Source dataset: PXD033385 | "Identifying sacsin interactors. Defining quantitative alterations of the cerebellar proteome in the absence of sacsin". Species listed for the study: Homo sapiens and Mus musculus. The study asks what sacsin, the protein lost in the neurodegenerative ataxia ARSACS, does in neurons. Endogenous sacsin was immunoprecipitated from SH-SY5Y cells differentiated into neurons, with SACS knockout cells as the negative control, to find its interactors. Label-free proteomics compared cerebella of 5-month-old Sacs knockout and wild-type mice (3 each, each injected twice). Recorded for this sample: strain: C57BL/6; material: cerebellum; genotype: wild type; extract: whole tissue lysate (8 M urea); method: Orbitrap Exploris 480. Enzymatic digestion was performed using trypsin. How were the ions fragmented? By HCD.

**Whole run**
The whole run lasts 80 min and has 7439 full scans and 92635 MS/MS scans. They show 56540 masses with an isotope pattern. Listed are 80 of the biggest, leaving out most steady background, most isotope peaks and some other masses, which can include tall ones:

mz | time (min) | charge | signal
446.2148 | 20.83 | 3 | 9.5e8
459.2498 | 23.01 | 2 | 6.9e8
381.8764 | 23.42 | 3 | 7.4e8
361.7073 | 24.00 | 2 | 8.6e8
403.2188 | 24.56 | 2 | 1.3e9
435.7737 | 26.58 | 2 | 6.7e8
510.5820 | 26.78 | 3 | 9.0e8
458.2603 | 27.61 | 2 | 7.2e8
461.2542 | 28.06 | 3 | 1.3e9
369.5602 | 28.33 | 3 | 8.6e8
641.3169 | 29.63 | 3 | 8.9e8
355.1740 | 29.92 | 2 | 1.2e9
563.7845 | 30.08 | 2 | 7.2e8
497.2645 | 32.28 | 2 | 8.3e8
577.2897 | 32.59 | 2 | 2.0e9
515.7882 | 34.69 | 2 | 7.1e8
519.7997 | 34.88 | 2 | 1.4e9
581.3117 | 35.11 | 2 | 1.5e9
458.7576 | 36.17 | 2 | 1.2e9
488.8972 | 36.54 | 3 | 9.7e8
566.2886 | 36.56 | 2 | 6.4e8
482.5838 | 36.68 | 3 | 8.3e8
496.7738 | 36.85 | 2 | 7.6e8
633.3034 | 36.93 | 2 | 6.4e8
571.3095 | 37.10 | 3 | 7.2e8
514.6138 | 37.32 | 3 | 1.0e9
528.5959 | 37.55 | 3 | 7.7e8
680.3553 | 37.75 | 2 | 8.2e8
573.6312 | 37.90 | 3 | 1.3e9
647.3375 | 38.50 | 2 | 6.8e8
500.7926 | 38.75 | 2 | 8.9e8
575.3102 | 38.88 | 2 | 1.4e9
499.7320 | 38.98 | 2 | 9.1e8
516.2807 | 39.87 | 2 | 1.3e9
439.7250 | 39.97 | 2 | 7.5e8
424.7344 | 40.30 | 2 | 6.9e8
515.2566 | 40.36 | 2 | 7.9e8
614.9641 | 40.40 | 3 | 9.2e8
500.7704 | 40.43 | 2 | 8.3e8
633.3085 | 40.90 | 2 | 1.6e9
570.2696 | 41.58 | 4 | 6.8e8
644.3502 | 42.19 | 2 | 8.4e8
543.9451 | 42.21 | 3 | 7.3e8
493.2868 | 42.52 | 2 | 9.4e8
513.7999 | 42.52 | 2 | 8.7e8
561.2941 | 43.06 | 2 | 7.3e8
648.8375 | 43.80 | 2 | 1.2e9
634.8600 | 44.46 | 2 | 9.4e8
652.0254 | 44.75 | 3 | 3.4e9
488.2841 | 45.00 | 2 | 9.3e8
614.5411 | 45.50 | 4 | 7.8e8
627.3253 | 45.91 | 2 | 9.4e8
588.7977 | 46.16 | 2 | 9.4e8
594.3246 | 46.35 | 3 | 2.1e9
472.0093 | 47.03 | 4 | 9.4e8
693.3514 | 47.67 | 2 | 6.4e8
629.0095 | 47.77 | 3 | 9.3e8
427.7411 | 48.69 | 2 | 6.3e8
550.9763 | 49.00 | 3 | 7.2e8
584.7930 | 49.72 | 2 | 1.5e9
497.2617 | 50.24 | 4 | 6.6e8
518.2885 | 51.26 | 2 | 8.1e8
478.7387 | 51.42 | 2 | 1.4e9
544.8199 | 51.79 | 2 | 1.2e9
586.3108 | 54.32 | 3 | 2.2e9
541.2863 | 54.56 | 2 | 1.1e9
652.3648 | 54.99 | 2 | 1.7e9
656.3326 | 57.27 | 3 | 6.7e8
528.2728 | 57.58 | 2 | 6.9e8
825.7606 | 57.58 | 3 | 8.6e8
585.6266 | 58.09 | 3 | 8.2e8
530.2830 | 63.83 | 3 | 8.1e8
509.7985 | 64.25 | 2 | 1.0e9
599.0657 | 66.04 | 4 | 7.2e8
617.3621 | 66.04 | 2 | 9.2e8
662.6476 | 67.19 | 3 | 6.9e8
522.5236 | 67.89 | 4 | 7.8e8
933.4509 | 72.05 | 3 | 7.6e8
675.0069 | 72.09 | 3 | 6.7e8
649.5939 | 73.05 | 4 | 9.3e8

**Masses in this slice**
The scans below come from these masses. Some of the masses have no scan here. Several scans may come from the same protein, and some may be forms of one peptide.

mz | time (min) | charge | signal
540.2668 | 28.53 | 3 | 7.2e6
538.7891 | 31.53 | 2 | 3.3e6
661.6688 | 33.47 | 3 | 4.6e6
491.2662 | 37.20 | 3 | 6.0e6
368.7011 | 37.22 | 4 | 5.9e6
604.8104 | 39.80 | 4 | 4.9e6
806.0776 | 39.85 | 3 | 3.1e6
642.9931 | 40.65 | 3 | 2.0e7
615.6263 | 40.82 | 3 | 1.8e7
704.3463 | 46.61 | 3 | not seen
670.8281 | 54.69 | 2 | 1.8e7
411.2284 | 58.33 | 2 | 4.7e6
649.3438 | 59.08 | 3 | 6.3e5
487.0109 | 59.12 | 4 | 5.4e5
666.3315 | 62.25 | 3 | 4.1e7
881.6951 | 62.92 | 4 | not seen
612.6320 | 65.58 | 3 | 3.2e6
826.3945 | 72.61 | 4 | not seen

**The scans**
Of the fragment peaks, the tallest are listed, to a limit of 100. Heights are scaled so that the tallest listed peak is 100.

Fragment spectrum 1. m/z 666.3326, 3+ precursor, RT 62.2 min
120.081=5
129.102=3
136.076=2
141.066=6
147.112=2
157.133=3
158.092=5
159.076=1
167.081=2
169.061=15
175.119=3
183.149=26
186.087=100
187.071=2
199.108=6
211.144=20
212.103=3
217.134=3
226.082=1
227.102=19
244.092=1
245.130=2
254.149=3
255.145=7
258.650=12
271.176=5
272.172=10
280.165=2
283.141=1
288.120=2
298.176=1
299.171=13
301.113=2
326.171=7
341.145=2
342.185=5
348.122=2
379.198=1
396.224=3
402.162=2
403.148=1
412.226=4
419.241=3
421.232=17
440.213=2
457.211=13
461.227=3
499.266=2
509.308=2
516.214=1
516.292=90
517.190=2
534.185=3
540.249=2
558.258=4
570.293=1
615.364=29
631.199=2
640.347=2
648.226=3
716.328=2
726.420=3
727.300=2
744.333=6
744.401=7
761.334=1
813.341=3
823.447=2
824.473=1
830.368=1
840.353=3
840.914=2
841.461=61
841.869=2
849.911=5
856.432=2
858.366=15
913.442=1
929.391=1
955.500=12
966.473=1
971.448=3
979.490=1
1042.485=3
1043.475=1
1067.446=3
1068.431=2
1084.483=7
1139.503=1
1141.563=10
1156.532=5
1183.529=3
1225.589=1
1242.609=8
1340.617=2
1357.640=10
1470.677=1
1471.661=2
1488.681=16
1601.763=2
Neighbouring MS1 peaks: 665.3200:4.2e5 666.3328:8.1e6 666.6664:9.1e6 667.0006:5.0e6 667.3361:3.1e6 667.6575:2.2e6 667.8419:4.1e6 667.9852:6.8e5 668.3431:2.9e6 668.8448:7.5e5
Candidate: ANIPIMDTGENPEVPFPR (confident)
Protein: V-type proton ATPase 116 kDa subunit a 1 (Atp6v0a1, Q9Z1G4)
Explained peaks:
ion	m/z
y1	175.119
y2	272.172
y3	419.241
y4	516.292
y4++	258.650
y5	615.364
y6	744.401
y7	841.461
y7++	421.232
y8	955.500
y10	1141.563
y11	1242.609
y12	1357.640
y13	1488.681
y14	1601.763
y15++	849.911
b2	186.087
b3	299.171
b4	396.224
b5	509.308
b6	640.347
b9	913.442
b10	1042.485
b11	1156.532
y2-NH3	255.145
y4-NH3	499.266
y7-H2O	823.447
y7-H2O++	412.226
y11-NH3	1225.589
y12-NH3	1340.617
y13-H2O	1470.677
y13-NH3	1471.661
y15-H2O++	840.914
b2-NH3	169.061
b4-NH3	379.198
b11-NH3	1139.503
a2	158.092
a3	271.176
internal-TG-H2O	141.066
internal-TG	159.076
internal-IP-CO	183.149
internal-GE	187.071
internal-PE-CO	199.108
internal-IP	211.144
internal-NP	212.103
internal-EN-H2O	226.082
internal-PE	227.102
internal-EN	244.092
internal-IM	245.130
internal-TGE	288.120
internal-GEN	301.113
internal-PEV	326.171
internal-ENP	341.145
internal-PIM	342.185
internal-MDT	348.122
internal-TGEN	402.162
internal-DTGE	403.148
internal-NPEV	440.213
internal-PIMD	457.211
internal-PIMDT	558.258
internal-PEVPF	570.293
immonium F	120.081

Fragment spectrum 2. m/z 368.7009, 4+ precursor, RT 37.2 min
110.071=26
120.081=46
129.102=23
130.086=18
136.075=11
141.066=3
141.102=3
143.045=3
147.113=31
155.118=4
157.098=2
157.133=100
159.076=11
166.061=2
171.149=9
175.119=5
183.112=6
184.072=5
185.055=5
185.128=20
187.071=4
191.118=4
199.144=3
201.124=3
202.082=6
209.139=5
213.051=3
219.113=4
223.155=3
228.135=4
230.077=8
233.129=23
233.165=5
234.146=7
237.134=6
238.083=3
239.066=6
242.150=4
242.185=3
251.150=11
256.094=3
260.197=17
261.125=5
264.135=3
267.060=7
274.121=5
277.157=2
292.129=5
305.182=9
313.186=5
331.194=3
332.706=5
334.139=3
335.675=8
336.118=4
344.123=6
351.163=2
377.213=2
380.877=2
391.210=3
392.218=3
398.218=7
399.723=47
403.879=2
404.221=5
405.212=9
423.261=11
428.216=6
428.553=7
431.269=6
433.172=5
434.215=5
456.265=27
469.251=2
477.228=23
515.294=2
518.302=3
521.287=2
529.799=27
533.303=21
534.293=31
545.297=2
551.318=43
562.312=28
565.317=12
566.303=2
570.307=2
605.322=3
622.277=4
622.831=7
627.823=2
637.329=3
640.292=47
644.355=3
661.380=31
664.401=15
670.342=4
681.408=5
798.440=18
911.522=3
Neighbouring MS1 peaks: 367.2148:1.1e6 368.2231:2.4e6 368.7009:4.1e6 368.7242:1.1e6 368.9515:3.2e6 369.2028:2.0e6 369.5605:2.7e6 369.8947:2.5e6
Candidate: INDAFLHVMQRK (confident)
Protein: Quinone oxidoreductase-like protein 2 (Cryzl2, Q3UNZ8)
Explained peaks:
ion	m/z
y1	147.113
y3	431.269
y4	562.312
y5	661.380
y5++	331.194
y6	798.440
y6++	399.723
y7	911.522
y7++	456.265
y8++	529.799
y9++	565.317
y9+++	377.213
y10++	622.831
b2	228.135
y1-H2O	129.102
y1-NH3	130.086
y5-NH3	644.355
y6-NH3++	391.210
y8-NH3++	521.287
internal-DAF	334.139
internal-FLH	398.218
immonium H	110.071
immonium F	120.081

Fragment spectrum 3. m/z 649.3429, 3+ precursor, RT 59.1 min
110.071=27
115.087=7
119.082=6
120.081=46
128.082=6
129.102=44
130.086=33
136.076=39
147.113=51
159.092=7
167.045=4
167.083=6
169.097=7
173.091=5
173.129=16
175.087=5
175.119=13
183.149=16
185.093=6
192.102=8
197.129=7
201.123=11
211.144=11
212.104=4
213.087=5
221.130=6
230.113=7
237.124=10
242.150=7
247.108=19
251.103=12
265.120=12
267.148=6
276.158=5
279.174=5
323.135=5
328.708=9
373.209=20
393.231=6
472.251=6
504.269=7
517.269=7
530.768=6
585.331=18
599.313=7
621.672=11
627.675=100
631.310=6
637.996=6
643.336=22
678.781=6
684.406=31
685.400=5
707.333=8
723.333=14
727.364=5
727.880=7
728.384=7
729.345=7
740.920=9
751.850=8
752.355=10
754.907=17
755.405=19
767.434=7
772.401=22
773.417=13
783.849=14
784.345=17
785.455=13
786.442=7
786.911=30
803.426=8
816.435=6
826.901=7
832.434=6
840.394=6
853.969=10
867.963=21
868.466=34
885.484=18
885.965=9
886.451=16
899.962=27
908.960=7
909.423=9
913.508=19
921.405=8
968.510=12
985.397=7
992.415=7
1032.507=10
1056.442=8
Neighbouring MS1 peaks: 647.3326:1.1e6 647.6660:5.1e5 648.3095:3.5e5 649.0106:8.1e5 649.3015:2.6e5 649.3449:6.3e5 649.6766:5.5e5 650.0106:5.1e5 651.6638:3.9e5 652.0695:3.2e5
Candidate: SIRDLVTQM(+15.99)INREPEK selected as M+1 (confident)
Protein: Phosphoinositide 3-kinase regulatory subunit 4 (Pik3r4, Q8VD65)
Explained peaks:
ion	m/z
y1	147.113
y2	276.158
y3	373.209
y6	772.401
y7	885.484
y8	1032.507
y10++	631.310
b2	201.123
b4	472.251
b5	585.331
b6	684.406
b7	785.455
b7++	393.231
b8	913.508
b9++	530.768
b13++	786.911
b15++	899.962
y1-H2O	129.102
y1-NH3	130.086
y7-NH3	868.466
y8-CH4SO	968.510
y10-CH4SO++	599.313
y12-H2O++	728.384
b7-H2O	767.434
a2	173.129
parent-CH4SO+++	627.675
parent-NH3+++	643.336

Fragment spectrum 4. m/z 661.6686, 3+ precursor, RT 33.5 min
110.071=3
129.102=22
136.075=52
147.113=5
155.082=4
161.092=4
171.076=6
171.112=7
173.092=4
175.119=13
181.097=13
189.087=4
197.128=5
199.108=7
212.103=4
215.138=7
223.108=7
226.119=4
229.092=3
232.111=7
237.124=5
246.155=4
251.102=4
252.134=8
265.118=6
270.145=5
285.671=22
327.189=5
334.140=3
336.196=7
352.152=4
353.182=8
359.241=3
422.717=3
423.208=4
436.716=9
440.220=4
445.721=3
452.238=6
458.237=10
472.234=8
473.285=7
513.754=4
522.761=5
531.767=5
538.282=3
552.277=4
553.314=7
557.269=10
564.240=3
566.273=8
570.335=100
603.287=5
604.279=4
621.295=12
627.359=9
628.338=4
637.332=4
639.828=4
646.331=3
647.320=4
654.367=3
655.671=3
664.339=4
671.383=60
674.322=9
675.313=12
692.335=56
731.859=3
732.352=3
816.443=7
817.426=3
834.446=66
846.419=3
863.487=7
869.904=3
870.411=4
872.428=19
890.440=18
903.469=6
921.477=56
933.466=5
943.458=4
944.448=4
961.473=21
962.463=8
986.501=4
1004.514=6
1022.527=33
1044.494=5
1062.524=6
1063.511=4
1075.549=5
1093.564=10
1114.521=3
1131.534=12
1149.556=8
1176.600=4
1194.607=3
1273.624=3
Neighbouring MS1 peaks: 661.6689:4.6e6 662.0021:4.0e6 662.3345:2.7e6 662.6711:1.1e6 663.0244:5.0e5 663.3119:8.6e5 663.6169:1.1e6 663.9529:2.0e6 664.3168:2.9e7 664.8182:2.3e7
Candidate: KNNTYAPTATSYTPNLAR (confident)
Protein: Gamma-aminobutyric acid receptor subunit alpha-1 (Gabra1, P62812)
Explained peaks:
ion	m/z
y1	175.119
y2	246.155
y3	359.241
y4	473.285
y5	570.335
y5++	285.671
y6	671.383
y6++	336.196
y7	834.446
y8	921.477
y9	1022.527
y10	1093.564
y11	1194.607
y12++	646.331
b4	458.237
b5	621.295
b6	692.335
b8	890.440
b8++	445.721
b9	961.473
b10	1062.524
b10++	531.767
b11	1149.556
y5-NH3	553.314
y6-H2O++	327.189
y7-H2O	816.443
y7-NH3	817.426
y8-H2O	903.469
y8-H2O++	452.238
y9-H2O	1004.514
y10-H2O	1075.549
y10-H2O++	538.282
y11-H2O	1176.600
y12-H2O++	637.332
b2-NH3	226.119
b4-H2O	440.220
b5-H2O	603.287
b5-NH3	604.279
b6-H2O	674.322
b6-NH3	675.313
b8-H2O	872.428
b8-H2O++	436.716
b9-H2O	943.458
b9-NH3	944.448
b9-H2O++	472.234
b10-H2O++	522.761
b11-H2O	1131.534
b11-H2O++	566.273
a6	664.339
parent-H2O+++	655.671
internal-TA-H2O	155.082
internal-TS-CO	161.092
internal-TS-H2O	171.076
internal-PT-CO	171.112
internal-TA	173.092
internal-PT-H2O	181.097
internal-TS	189.087
internal-PT	199.108
internal-PN	212.103
internal-SY-CO	223.108
internal-NN	229.092
internal-TY-CO	237.124
internal-SY	251.102
internal-APT-H2O	252.134
internal-TY	265.118
internal-APT	270.145
internal-TSY-H2O	334.140
internal-TSY	352.152
immonium Y	136.075

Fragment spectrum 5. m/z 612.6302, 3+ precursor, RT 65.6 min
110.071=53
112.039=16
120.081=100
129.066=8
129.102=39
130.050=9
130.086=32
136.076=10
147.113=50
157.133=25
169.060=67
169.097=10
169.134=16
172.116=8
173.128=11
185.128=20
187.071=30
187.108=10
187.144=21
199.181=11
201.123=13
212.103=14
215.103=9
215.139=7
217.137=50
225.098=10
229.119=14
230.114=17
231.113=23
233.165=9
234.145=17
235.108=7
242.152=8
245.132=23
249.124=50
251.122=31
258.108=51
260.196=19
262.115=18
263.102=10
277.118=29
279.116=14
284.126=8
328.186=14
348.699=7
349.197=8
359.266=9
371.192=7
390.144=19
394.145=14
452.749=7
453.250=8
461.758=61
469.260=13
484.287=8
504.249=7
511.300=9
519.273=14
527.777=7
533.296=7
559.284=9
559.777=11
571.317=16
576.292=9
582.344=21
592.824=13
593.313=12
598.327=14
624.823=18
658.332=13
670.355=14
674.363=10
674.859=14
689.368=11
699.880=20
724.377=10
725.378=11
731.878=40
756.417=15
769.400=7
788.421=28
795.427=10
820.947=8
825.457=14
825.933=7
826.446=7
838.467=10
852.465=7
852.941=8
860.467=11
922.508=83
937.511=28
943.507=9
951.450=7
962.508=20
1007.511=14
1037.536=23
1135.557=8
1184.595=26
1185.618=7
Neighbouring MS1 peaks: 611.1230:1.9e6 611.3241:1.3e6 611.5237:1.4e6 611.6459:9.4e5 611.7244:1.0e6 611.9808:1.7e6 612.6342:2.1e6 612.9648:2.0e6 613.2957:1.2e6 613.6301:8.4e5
Candidate: EFMIMFDPNINHISK (confident)
Protein: Sacsin (Sacs, Q9JLC8)
Explained peaks:
ion	m/z
y1	147.113
y2	234.145
y4	484.287
y5	598.327
y7	825.457
y8	922.508
y8++	461.758
y9	1037.536
y9++	519.273
y10	1184.595
y11++	658.332
b2	277.118
y1-H2O	129.102
y1-NH3	130.086
y8-H2O++	452.749
y8-NH3++	453.250
b3-H2O	390.144
a2	249.124
internal-MFD	394.145
internal-PNINH	576.292
internal-PNINHI	689.368
immonium H	110.071
immonium F	120.081

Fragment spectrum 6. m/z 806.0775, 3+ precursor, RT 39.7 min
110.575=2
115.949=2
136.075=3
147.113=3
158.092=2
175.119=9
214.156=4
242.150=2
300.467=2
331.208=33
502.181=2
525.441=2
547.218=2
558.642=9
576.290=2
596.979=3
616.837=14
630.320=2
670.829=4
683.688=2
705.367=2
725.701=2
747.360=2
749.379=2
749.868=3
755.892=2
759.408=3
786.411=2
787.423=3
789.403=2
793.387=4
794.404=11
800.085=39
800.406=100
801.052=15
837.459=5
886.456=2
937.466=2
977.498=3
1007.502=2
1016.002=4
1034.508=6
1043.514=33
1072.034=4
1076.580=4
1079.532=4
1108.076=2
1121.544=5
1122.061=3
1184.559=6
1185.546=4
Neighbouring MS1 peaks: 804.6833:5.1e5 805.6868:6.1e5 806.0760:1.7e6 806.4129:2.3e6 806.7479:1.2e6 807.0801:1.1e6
Candidate: QLQEEDRGIDRVAIYSPDGVR (confident)
Protein: Calcium uniporter protein, mitochondrial (Mcu, Q3UMR5)
Explained peaks:
ion	m/z
y1	175.119
y3	331.208
y6	630.320
y7	793.387
y9	977.498
y10	1076.580
y11++	616.837
y14++	759.408
y15++	837.459
y19+++	725.701
b2	242.150
b10	1184.559
b11++	670.829
b13++	755.892
b16++	937.466
b18++	1043.514
b19++	1072.034
b20++	1121.544
y1-NH3	158.092
y16-NH3++	886.456
y19-NH3++	1079.532
b13-NH3++	747.360
b18-H2O++	1034.508
a2	214.156
parent-H2O+++	800.085
parent-NH3+++	800.406
internal-QEED	502.181
immonium Y	136.075

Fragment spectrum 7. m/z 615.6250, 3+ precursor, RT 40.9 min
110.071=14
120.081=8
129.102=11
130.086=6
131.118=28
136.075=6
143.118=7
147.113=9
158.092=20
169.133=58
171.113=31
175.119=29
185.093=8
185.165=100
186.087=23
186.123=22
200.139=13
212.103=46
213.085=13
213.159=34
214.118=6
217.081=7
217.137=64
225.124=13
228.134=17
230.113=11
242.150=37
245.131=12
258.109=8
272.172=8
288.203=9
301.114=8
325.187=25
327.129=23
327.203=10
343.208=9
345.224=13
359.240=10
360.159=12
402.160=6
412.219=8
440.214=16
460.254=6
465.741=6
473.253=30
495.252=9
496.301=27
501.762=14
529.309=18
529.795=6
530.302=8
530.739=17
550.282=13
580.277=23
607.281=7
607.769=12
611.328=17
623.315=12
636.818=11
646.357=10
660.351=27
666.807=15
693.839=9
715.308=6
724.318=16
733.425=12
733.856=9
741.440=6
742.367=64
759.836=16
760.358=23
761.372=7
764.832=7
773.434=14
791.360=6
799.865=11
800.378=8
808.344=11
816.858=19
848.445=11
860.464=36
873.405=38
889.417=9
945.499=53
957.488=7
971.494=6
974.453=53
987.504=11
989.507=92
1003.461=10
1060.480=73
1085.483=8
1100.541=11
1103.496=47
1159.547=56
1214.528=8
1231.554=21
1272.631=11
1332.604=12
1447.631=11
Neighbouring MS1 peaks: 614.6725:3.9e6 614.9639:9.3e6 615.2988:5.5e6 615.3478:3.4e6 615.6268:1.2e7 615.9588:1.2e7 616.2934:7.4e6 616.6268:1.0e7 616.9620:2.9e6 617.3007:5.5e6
Candidate: VLNADTQETMMDHALR (confident)
Protein: Amyloid-beta A4 precursor protein-binding family A member 2 (Apba2, P98084)
Explained peaks:
ion	m/z
y1	175.119
y2	288.203
y3	359.240
y4	496.301
y5	611.328
y7	873.405
y8	974.453
y10	1231.554
y11	1332.604
y11++	666.807
y12	1447.631
y12++	724.318
y13++	759.836
y14++	816.858
b2	213.159
b3	327.203
b7	742.367
b10	1103.496
y1-NH3	158.092
y10-NH3	1214.528
y10-H2O++	607.281
y10-NH3++	607.769
y12-H2O++	715.308
y14-NH3++	808.344
b5-H2O	495.252
b10-H2O	1085.483
a2	185.165
internal-NAD	301.114
internal-NADT	402.160
immonium H	110.071
Probable co-eluting peptide: IMDPNIVGNEHYDVAR/3 at m/z 614.96, with b2 245.131, y3 345.224, b3 360.159, y4 460.254, y5 623.315, y7 889.417, y8 1003.461, y9 1060.480, y10 1159.547, y11 1272.631

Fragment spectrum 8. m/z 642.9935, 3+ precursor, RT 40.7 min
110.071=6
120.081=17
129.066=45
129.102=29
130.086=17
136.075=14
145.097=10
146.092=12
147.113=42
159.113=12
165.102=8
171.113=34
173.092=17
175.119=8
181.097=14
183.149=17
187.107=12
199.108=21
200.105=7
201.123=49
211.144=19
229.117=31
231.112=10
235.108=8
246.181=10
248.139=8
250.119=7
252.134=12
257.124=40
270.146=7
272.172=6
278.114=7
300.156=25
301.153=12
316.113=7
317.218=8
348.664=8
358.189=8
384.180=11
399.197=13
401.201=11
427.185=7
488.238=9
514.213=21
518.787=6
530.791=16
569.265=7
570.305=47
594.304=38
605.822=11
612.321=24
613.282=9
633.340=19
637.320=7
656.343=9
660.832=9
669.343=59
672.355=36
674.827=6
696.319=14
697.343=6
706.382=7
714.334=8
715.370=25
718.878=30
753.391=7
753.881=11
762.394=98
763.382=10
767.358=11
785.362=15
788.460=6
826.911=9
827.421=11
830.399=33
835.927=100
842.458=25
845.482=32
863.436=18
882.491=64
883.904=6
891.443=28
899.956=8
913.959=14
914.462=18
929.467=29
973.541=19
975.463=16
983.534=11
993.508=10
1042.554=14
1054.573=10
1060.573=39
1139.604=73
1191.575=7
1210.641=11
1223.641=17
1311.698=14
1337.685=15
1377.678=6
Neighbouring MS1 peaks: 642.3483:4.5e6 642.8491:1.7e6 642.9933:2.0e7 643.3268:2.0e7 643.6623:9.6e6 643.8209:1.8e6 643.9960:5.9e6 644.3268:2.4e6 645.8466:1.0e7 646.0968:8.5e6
Candidate: GAQFSVNYSQGSLRDAVK (confident)
Protein: Quinone oxidoreductase-like protein 2 (Cryzl2, Q3UNZ8)
Explained peaks:
ion	m/z
y1	147.113
y2	246.181
y3	317.218
y3++	159.113
y7	788.460
y8	845.482
y9	973.541
y10	1060.573
y10++	530.791
y11	1223.641
y11++	612.321
y12	1337.685
y12++	669.343
y13++	718.878
y14++	762.394
y15++	835.927
y16++	899.956
b2	129.066
b3	257.124
y1-H2O	129.102
y1-NH3	130.086
y10-H2O	1042.554
y12-NH3++	660.832
y14-H2O++	753.391
y14-NH3++	753.881
y15-NH3++	827.421
y16-NH3++	891.443
parent-NH3+++	637.320
internal-AV	171.113
internal-SV	187.107
internal-AQ	200.105
internal-SL	201.123
internal-FS	235.108
internal-NY-CO	250.119
internal-NY	278.114
internal-SVN	301.153
immonium F	120.081
immonium Y	136.075

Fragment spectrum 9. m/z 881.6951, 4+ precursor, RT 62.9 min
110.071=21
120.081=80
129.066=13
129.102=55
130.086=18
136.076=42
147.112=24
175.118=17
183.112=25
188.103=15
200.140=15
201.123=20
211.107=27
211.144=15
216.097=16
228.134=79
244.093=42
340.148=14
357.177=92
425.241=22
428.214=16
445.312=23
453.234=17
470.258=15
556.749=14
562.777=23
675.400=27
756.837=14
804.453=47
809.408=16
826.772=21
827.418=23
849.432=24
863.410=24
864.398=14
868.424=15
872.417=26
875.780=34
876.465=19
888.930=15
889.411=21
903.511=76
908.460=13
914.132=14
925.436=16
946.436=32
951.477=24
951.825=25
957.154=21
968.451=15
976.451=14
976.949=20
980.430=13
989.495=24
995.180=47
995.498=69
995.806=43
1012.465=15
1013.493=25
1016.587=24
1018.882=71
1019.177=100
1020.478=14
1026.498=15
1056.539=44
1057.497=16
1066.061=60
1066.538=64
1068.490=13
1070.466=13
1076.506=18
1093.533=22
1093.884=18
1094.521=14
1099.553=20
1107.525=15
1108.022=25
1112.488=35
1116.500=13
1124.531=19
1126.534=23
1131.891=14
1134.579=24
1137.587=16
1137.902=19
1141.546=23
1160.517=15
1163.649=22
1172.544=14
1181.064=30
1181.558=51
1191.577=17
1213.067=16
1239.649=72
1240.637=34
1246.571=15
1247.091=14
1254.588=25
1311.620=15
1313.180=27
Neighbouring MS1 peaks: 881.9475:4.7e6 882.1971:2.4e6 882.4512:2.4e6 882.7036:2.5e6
Candidate: LNELADQDFPLHPRENDQLDFIVETEGLKK (confident)
Protein: Tripartite motif-containing protein 2 (Trim2, Q9ESN6)
Explained peaks:
ion	m/z
y1	147.112
y4	445.312
y6	675.400
y7	804.453
y8	903.511
y9	1016.587
y10	1163.649
y18++	1066.061
y19++	1134.579
y21++	1239.649
y21+++	826.772
y22++	1313.180
y22+++	875.780
y23+++	914.132
y25+++	995.180
y27+++	1056.539
y28+++	1099.553
b2	228.134
b3	357.177
b4	470.258
b20++	1181.064
b21++	1254.588
y1-H2O	129.102
y1-NH3	130.086
y14-NH3++	809.408
b2-NH3	211.107
b3-NH3	340.148
b4-NH3	453.234
b20-NH3++	1172.544
a2	200.140
internal-NELA	428.214
immonium H	110.071
immonium F	120.081
b20++ isotope	1181.558

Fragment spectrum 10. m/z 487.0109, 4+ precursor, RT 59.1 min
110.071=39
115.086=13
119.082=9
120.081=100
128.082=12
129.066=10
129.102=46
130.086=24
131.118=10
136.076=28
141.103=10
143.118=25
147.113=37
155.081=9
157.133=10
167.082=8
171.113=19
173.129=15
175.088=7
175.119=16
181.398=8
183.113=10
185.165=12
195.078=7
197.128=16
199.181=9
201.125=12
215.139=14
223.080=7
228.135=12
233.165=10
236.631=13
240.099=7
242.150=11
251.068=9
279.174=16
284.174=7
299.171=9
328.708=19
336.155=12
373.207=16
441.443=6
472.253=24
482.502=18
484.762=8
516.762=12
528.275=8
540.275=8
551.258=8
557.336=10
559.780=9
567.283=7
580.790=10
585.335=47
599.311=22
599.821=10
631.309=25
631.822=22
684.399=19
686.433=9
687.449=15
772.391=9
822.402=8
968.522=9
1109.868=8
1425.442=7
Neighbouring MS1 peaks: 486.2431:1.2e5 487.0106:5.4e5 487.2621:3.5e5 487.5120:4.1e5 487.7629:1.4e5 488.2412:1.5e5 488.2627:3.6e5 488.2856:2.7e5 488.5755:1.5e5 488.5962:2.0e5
Candidate: SIRDLVTQM(+15.99)INREPEK (confident)
Protein: Phosphoinositide 3-kinase regulatory subunit 4 (Pik3r4, Q8VD65)
Explained peaks:
ion	m/z
y1	147.113
y3	373.207
y6	772.391
y8++	516.762
y9++	580.790
y10++	631.309
b2	201.125
b4	472.253
b4++	236.631
b5	585.335
b6	684.399
y1-H2O	129.102
y1-NH3	130.086
y8-CH4SO	968.522
y8-CH4SO++	484.762
y10-CH4SO++	599.311
b2-H2O	183.113
a2	173.129
a5	557.336
parent-H2O++++	482.502

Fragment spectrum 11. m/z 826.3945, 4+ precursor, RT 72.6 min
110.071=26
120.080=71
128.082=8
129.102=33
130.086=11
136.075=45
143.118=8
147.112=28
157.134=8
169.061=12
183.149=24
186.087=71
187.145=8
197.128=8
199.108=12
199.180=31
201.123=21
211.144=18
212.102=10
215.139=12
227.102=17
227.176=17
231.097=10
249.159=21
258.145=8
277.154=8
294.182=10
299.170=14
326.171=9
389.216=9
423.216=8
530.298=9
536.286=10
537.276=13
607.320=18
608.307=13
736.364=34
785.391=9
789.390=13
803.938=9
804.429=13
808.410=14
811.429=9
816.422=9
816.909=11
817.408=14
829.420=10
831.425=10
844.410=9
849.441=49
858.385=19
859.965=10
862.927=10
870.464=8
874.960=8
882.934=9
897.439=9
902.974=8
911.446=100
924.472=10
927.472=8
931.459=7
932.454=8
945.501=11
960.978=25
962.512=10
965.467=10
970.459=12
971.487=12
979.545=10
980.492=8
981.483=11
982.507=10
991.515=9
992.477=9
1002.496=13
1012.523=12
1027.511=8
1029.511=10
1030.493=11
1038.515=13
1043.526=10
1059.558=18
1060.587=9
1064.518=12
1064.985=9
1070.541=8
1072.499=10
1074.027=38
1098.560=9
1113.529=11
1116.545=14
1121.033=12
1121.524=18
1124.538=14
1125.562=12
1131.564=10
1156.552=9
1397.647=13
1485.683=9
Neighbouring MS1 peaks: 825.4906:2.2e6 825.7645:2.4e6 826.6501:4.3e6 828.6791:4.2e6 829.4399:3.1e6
Against scan 1, the neutral mass is about 1305.57 Da heavier. Recurring here: scan 1's b2, b3 and b11. Shifted by that mass, divided by the ion's charge: that scan's y4++ to 911.446 (y15++ here), y7++ to 1074.027 (y18++ here).
Candidate: ANIPIMDTGENPEVPFPRDMIDLEANFEK (probable)
Protein: V-type proton ATPase 116 kDa subunit a 1 (Atp6v0a1, Q9Z1G4)
Explained peaks:
ion	m/z
y1	147.112
y3	423.216
y4	537.276
y5	608.307
y8	965.467
y13++	789.390
y14++	862.927
y15++	911.446
y16++	960.978
y18++	1074.027
y24++	1397.647
b2	186.087
b3	299.170
b11	1156.552
y1-H2O	129.102
y1-NH3	130.086
y2-H2O	258.145
b2-NH3	169.061
b18-NH3++	981.483
b19-H2O++	1038.515
internal-PEV	326.171
immonium F	120.080

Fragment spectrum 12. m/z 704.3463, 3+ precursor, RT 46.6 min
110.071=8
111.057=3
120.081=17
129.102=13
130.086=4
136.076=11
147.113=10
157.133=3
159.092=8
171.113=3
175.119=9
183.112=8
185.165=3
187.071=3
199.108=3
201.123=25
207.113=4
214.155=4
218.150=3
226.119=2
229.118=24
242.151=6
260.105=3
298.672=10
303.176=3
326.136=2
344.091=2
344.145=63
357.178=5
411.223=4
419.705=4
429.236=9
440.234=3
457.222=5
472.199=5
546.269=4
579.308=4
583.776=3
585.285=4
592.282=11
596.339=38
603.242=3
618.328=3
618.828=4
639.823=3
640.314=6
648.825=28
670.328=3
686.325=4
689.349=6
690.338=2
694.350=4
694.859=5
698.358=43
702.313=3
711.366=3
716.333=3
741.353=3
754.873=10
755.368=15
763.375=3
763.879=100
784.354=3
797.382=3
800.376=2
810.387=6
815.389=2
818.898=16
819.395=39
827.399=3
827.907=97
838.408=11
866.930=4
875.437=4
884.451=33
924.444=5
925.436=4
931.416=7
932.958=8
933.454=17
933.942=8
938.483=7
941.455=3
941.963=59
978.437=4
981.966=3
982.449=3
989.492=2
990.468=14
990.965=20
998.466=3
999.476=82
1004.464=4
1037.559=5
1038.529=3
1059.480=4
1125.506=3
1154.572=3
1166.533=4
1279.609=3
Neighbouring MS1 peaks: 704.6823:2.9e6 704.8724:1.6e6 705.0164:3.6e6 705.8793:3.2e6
Candidate: IDDLQMVLNQTEDHRQR (confident)
Protein: V-type proton ATPase 116 kDa subunit a 1 (Atp6v0a1, Q9Z1G4)
Explained peaks:
ion	m/z
y1	175.119
y2	303.176
y4	596.339
y4++	298.672
y5	711.366
y7	941.455
y9++	592.282
y10++	648.825
y11++	698.358
y12++	763.879
y13++	827.907
y14++	884.451
y15++	941.963
y16++	999.476
b2	229.118
b3	344.145
b5	585.285
b6	716.333
b7	815.389
y4-NH3	579.308
y9-NH3	1166.533
y10-NH3	1279.609
y10-H2O++	639.823
y10-NH3++	640.314
y11-H2O++	689.349
y12-H2O++	754.873
y12-NH3++	755.368
y13-H2O++	818.898
y13-NH3++	819.395
y14-H2O++	875.437
y15-H2O++	932.958
y15-NH3++	933.454
y16-H2O++	990.468
y16-NH3++	990.965
b3-H2O	326.136
b7-H2O	797.382
a2	201.123
internal-LQ-CO	214.155
internal-LQ	242.151
internal-QM	260.105
internal-DLQ	357.178
immonium H	110.071

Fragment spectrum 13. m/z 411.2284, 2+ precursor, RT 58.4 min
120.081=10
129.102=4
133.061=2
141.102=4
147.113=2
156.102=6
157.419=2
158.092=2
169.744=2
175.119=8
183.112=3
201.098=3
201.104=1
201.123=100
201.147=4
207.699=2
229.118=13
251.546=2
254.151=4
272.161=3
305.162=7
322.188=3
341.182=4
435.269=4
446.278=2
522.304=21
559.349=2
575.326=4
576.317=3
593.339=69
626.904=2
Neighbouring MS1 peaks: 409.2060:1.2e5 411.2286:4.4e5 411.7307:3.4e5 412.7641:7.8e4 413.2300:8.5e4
Candidate: DIASLFR (confident)
Protein: Phosphoinositide 3-kinase regulatory subunit 4 (Pik3r4, Q8VD65)
Explained peaks:
ion	m/z
y1	175.119
y2	322.188
y3	435.269
y4	522.304
y5	593.339
b2	229.118
y1-NH3	158.092
y2-NH3	305.162
y5-H2O	575.326
y5-NH3	576.317
a2	201.123
a3	272.161
immonium F	120.081

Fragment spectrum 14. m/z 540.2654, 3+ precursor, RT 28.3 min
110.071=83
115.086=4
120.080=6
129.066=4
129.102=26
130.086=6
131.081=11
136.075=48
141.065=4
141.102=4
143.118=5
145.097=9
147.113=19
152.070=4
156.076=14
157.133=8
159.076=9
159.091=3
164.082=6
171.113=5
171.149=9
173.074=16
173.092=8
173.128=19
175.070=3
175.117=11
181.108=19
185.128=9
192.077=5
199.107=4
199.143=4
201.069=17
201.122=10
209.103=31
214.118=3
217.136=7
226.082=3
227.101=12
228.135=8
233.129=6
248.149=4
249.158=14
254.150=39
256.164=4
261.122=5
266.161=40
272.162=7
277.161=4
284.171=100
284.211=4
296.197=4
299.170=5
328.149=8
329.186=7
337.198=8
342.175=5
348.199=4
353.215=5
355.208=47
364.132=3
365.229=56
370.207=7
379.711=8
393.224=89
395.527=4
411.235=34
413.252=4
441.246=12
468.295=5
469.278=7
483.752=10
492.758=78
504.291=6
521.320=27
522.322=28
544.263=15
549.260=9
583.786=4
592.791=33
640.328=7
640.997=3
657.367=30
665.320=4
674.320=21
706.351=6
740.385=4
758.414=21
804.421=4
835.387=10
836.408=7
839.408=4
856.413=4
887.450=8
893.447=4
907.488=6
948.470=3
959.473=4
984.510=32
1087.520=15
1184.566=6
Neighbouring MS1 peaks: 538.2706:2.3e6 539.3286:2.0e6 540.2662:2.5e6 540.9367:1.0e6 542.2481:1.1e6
Candidate: ASLYPCPETPQERK (confident)
Protein: V-type proton ATPase 116 kDa subunit a 1 (Atp6v0a1, Q9Z1G4)
Explained peaks:
ion	m/z
y1	147.113
y5	657.367
y5++	329.186
y6	758.414
y6++	379.711
y7	887.450
y8	984.510
y8++	492.758
y9	1087.520
y9++	544.263
y10	1184.566
y10++	592.791
y11++	674.320
b2	159.076
b3	272.162
y1-H2O	129.102
y1-NH3	130.086
y8-H2O++	483.752
y10-H2O++	583.786
y11-H2O++	665.320
b2-H2O	141.065
b3-H2O	254.150
a2	131.081
internal-PET	328.149
internal-YPC	364.132
immonium Y	136.075

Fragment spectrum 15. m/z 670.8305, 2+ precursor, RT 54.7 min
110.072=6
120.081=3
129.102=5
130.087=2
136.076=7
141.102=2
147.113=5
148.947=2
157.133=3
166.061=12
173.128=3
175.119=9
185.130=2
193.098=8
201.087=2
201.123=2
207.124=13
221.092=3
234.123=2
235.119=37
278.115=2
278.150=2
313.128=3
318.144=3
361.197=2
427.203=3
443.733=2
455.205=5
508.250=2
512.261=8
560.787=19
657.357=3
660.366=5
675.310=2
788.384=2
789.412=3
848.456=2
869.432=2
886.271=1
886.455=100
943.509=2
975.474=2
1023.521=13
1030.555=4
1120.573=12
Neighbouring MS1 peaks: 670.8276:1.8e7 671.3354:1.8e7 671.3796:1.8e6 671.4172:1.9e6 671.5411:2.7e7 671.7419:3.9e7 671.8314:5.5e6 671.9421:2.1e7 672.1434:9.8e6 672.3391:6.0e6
Candidate: no reliable match

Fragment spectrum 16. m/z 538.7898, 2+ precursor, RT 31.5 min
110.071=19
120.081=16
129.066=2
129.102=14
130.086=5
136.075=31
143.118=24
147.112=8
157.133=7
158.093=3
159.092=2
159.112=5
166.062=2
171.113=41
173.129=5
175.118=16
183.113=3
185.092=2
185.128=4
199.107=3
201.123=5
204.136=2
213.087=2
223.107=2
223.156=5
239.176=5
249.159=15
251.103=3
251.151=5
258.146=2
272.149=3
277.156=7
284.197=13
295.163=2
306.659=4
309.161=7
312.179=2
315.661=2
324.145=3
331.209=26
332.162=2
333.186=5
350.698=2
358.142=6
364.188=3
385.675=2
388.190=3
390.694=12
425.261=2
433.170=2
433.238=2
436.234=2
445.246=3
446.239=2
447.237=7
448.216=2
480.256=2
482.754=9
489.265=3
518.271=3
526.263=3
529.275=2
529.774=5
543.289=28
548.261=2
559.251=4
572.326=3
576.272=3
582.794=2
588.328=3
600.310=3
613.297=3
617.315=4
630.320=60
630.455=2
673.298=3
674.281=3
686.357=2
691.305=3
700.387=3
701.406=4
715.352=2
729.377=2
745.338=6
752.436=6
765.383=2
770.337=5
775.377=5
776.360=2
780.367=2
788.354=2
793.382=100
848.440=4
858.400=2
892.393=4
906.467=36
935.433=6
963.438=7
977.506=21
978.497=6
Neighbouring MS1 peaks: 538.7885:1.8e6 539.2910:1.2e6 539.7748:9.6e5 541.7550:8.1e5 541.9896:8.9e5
Compared with scan 6, the neutral mass is about 1339.65 Da lighter. Shared peaks include scan 6's y1, y3, y6, y7 and y9.
Candidate: VAIYSPDGVR (confident)
Protein: Calcium uniporter protein, mitochondrial (Mcu, Q3UMR5)
Explained peaks:
ion	m/z
y1	175.118
y3	331.209
y4	446.239
y5	543.289
y5++	272.149
y6	630.320
y6++	315.661
y7	793.382
y8	906.467
y9	977.506
b2	171.113
b3	284.197
y1-NH3	158.093
y5-NH3	526.263
y6-NH3	613.297
y6-H2O++	306.659
y7-H2O	775.377
y7-NH3	776.360
y7-H2O++	388.190
y9-H2O++	480.256
a2	143.118
internal-AI-CO	157.133
internal-SP	185.092
internal-AI	185.128
internal-PD	213.087
internal-YS-CO	223.107
internal-IY-CO	249.159
internal-YS	251.103
internal-IY	277.156
internal-IYS	364.188
immonium Y	136.075

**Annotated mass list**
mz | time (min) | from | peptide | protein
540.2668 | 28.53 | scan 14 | ASLYPCPETPQERK | Atp6v0a1
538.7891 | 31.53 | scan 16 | VAIYSPDGVR | Mcu
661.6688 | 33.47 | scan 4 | KNNTYAPTATSYTPNLAR | Gabra1
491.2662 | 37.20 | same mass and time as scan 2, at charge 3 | INDAFLHVMQRK | Cryzl2
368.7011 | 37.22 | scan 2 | INDAFLHVMQRK | Cryzl2
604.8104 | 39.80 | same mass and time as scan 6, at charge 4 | QLQEEDRGIDRVAIYSPDGVR | Mcu
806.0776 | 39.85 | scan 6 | QLQEEDRGIDRVAIYSPDGVR | Mcu
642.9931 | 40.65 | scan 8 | GAQFSVNYSQGSLRDAVK | Cryzl2
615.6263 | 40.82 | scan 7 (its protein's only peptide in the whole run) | VLNADTQETMMDHALR | Apba2 (rests on one peptide)
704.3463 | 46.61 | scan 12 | IDDLQMVLNQTEDHRQR | Atp6v0a1
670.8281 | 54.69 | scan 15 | unknown | -
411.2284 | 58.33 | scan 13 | DIASLFR | Pik3r4
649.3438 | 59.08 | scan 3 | SIRDLVTQM(+15.99)INREPEK selected as M+1 | Pik3r4
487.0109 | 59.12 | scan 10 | SIRDLVTQM(+15.99)INREPEK | Pik3r4
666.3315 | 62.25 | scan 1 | ANIPIMDTGENPEVPFPR | Atp6v0a1
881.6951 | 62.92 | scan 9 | LNELADQDFPLHPRENDQLDFIVETEGLKK | Trim2
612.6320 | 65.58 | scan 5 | EFMIMFDPNINHISK | Sacs
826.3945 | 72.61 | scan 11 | ANIPIMDTGENPEVPFPRDMIDLEANFEK | Atp6v0a1

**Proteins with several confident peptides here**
- Scans 1, 11, 12 and 14: 4 peptides of V-type proton ATPase 116 kDa subunit a 1 (Atp6v0a1, Q9Z1G4). These scans cover residues 75-103, 249-262 and 272-288 of its 839 residues.
- Scans 2 and 8: 2 peptides of Quinone oxidoreductase-like protein 2 (Cryzl2, Q3UNZ8). These scans cover residues 209-226 and 329-340 of its 350 residues.
- Scans 3, 10 and 13: 2 peptides of Phosphoinositide 3-kinase regulatory subunit 4 (Pik3r4, Q8VD65). These scans cover residues 285-300 and 737-743 of its 1358 residues.
- Scans 6 and 16: 2 peptides of Calcium uniporter protein, mitochondrial (Mcu, Q3UMR5). These scans cover residues 113-133 of its 350 residues.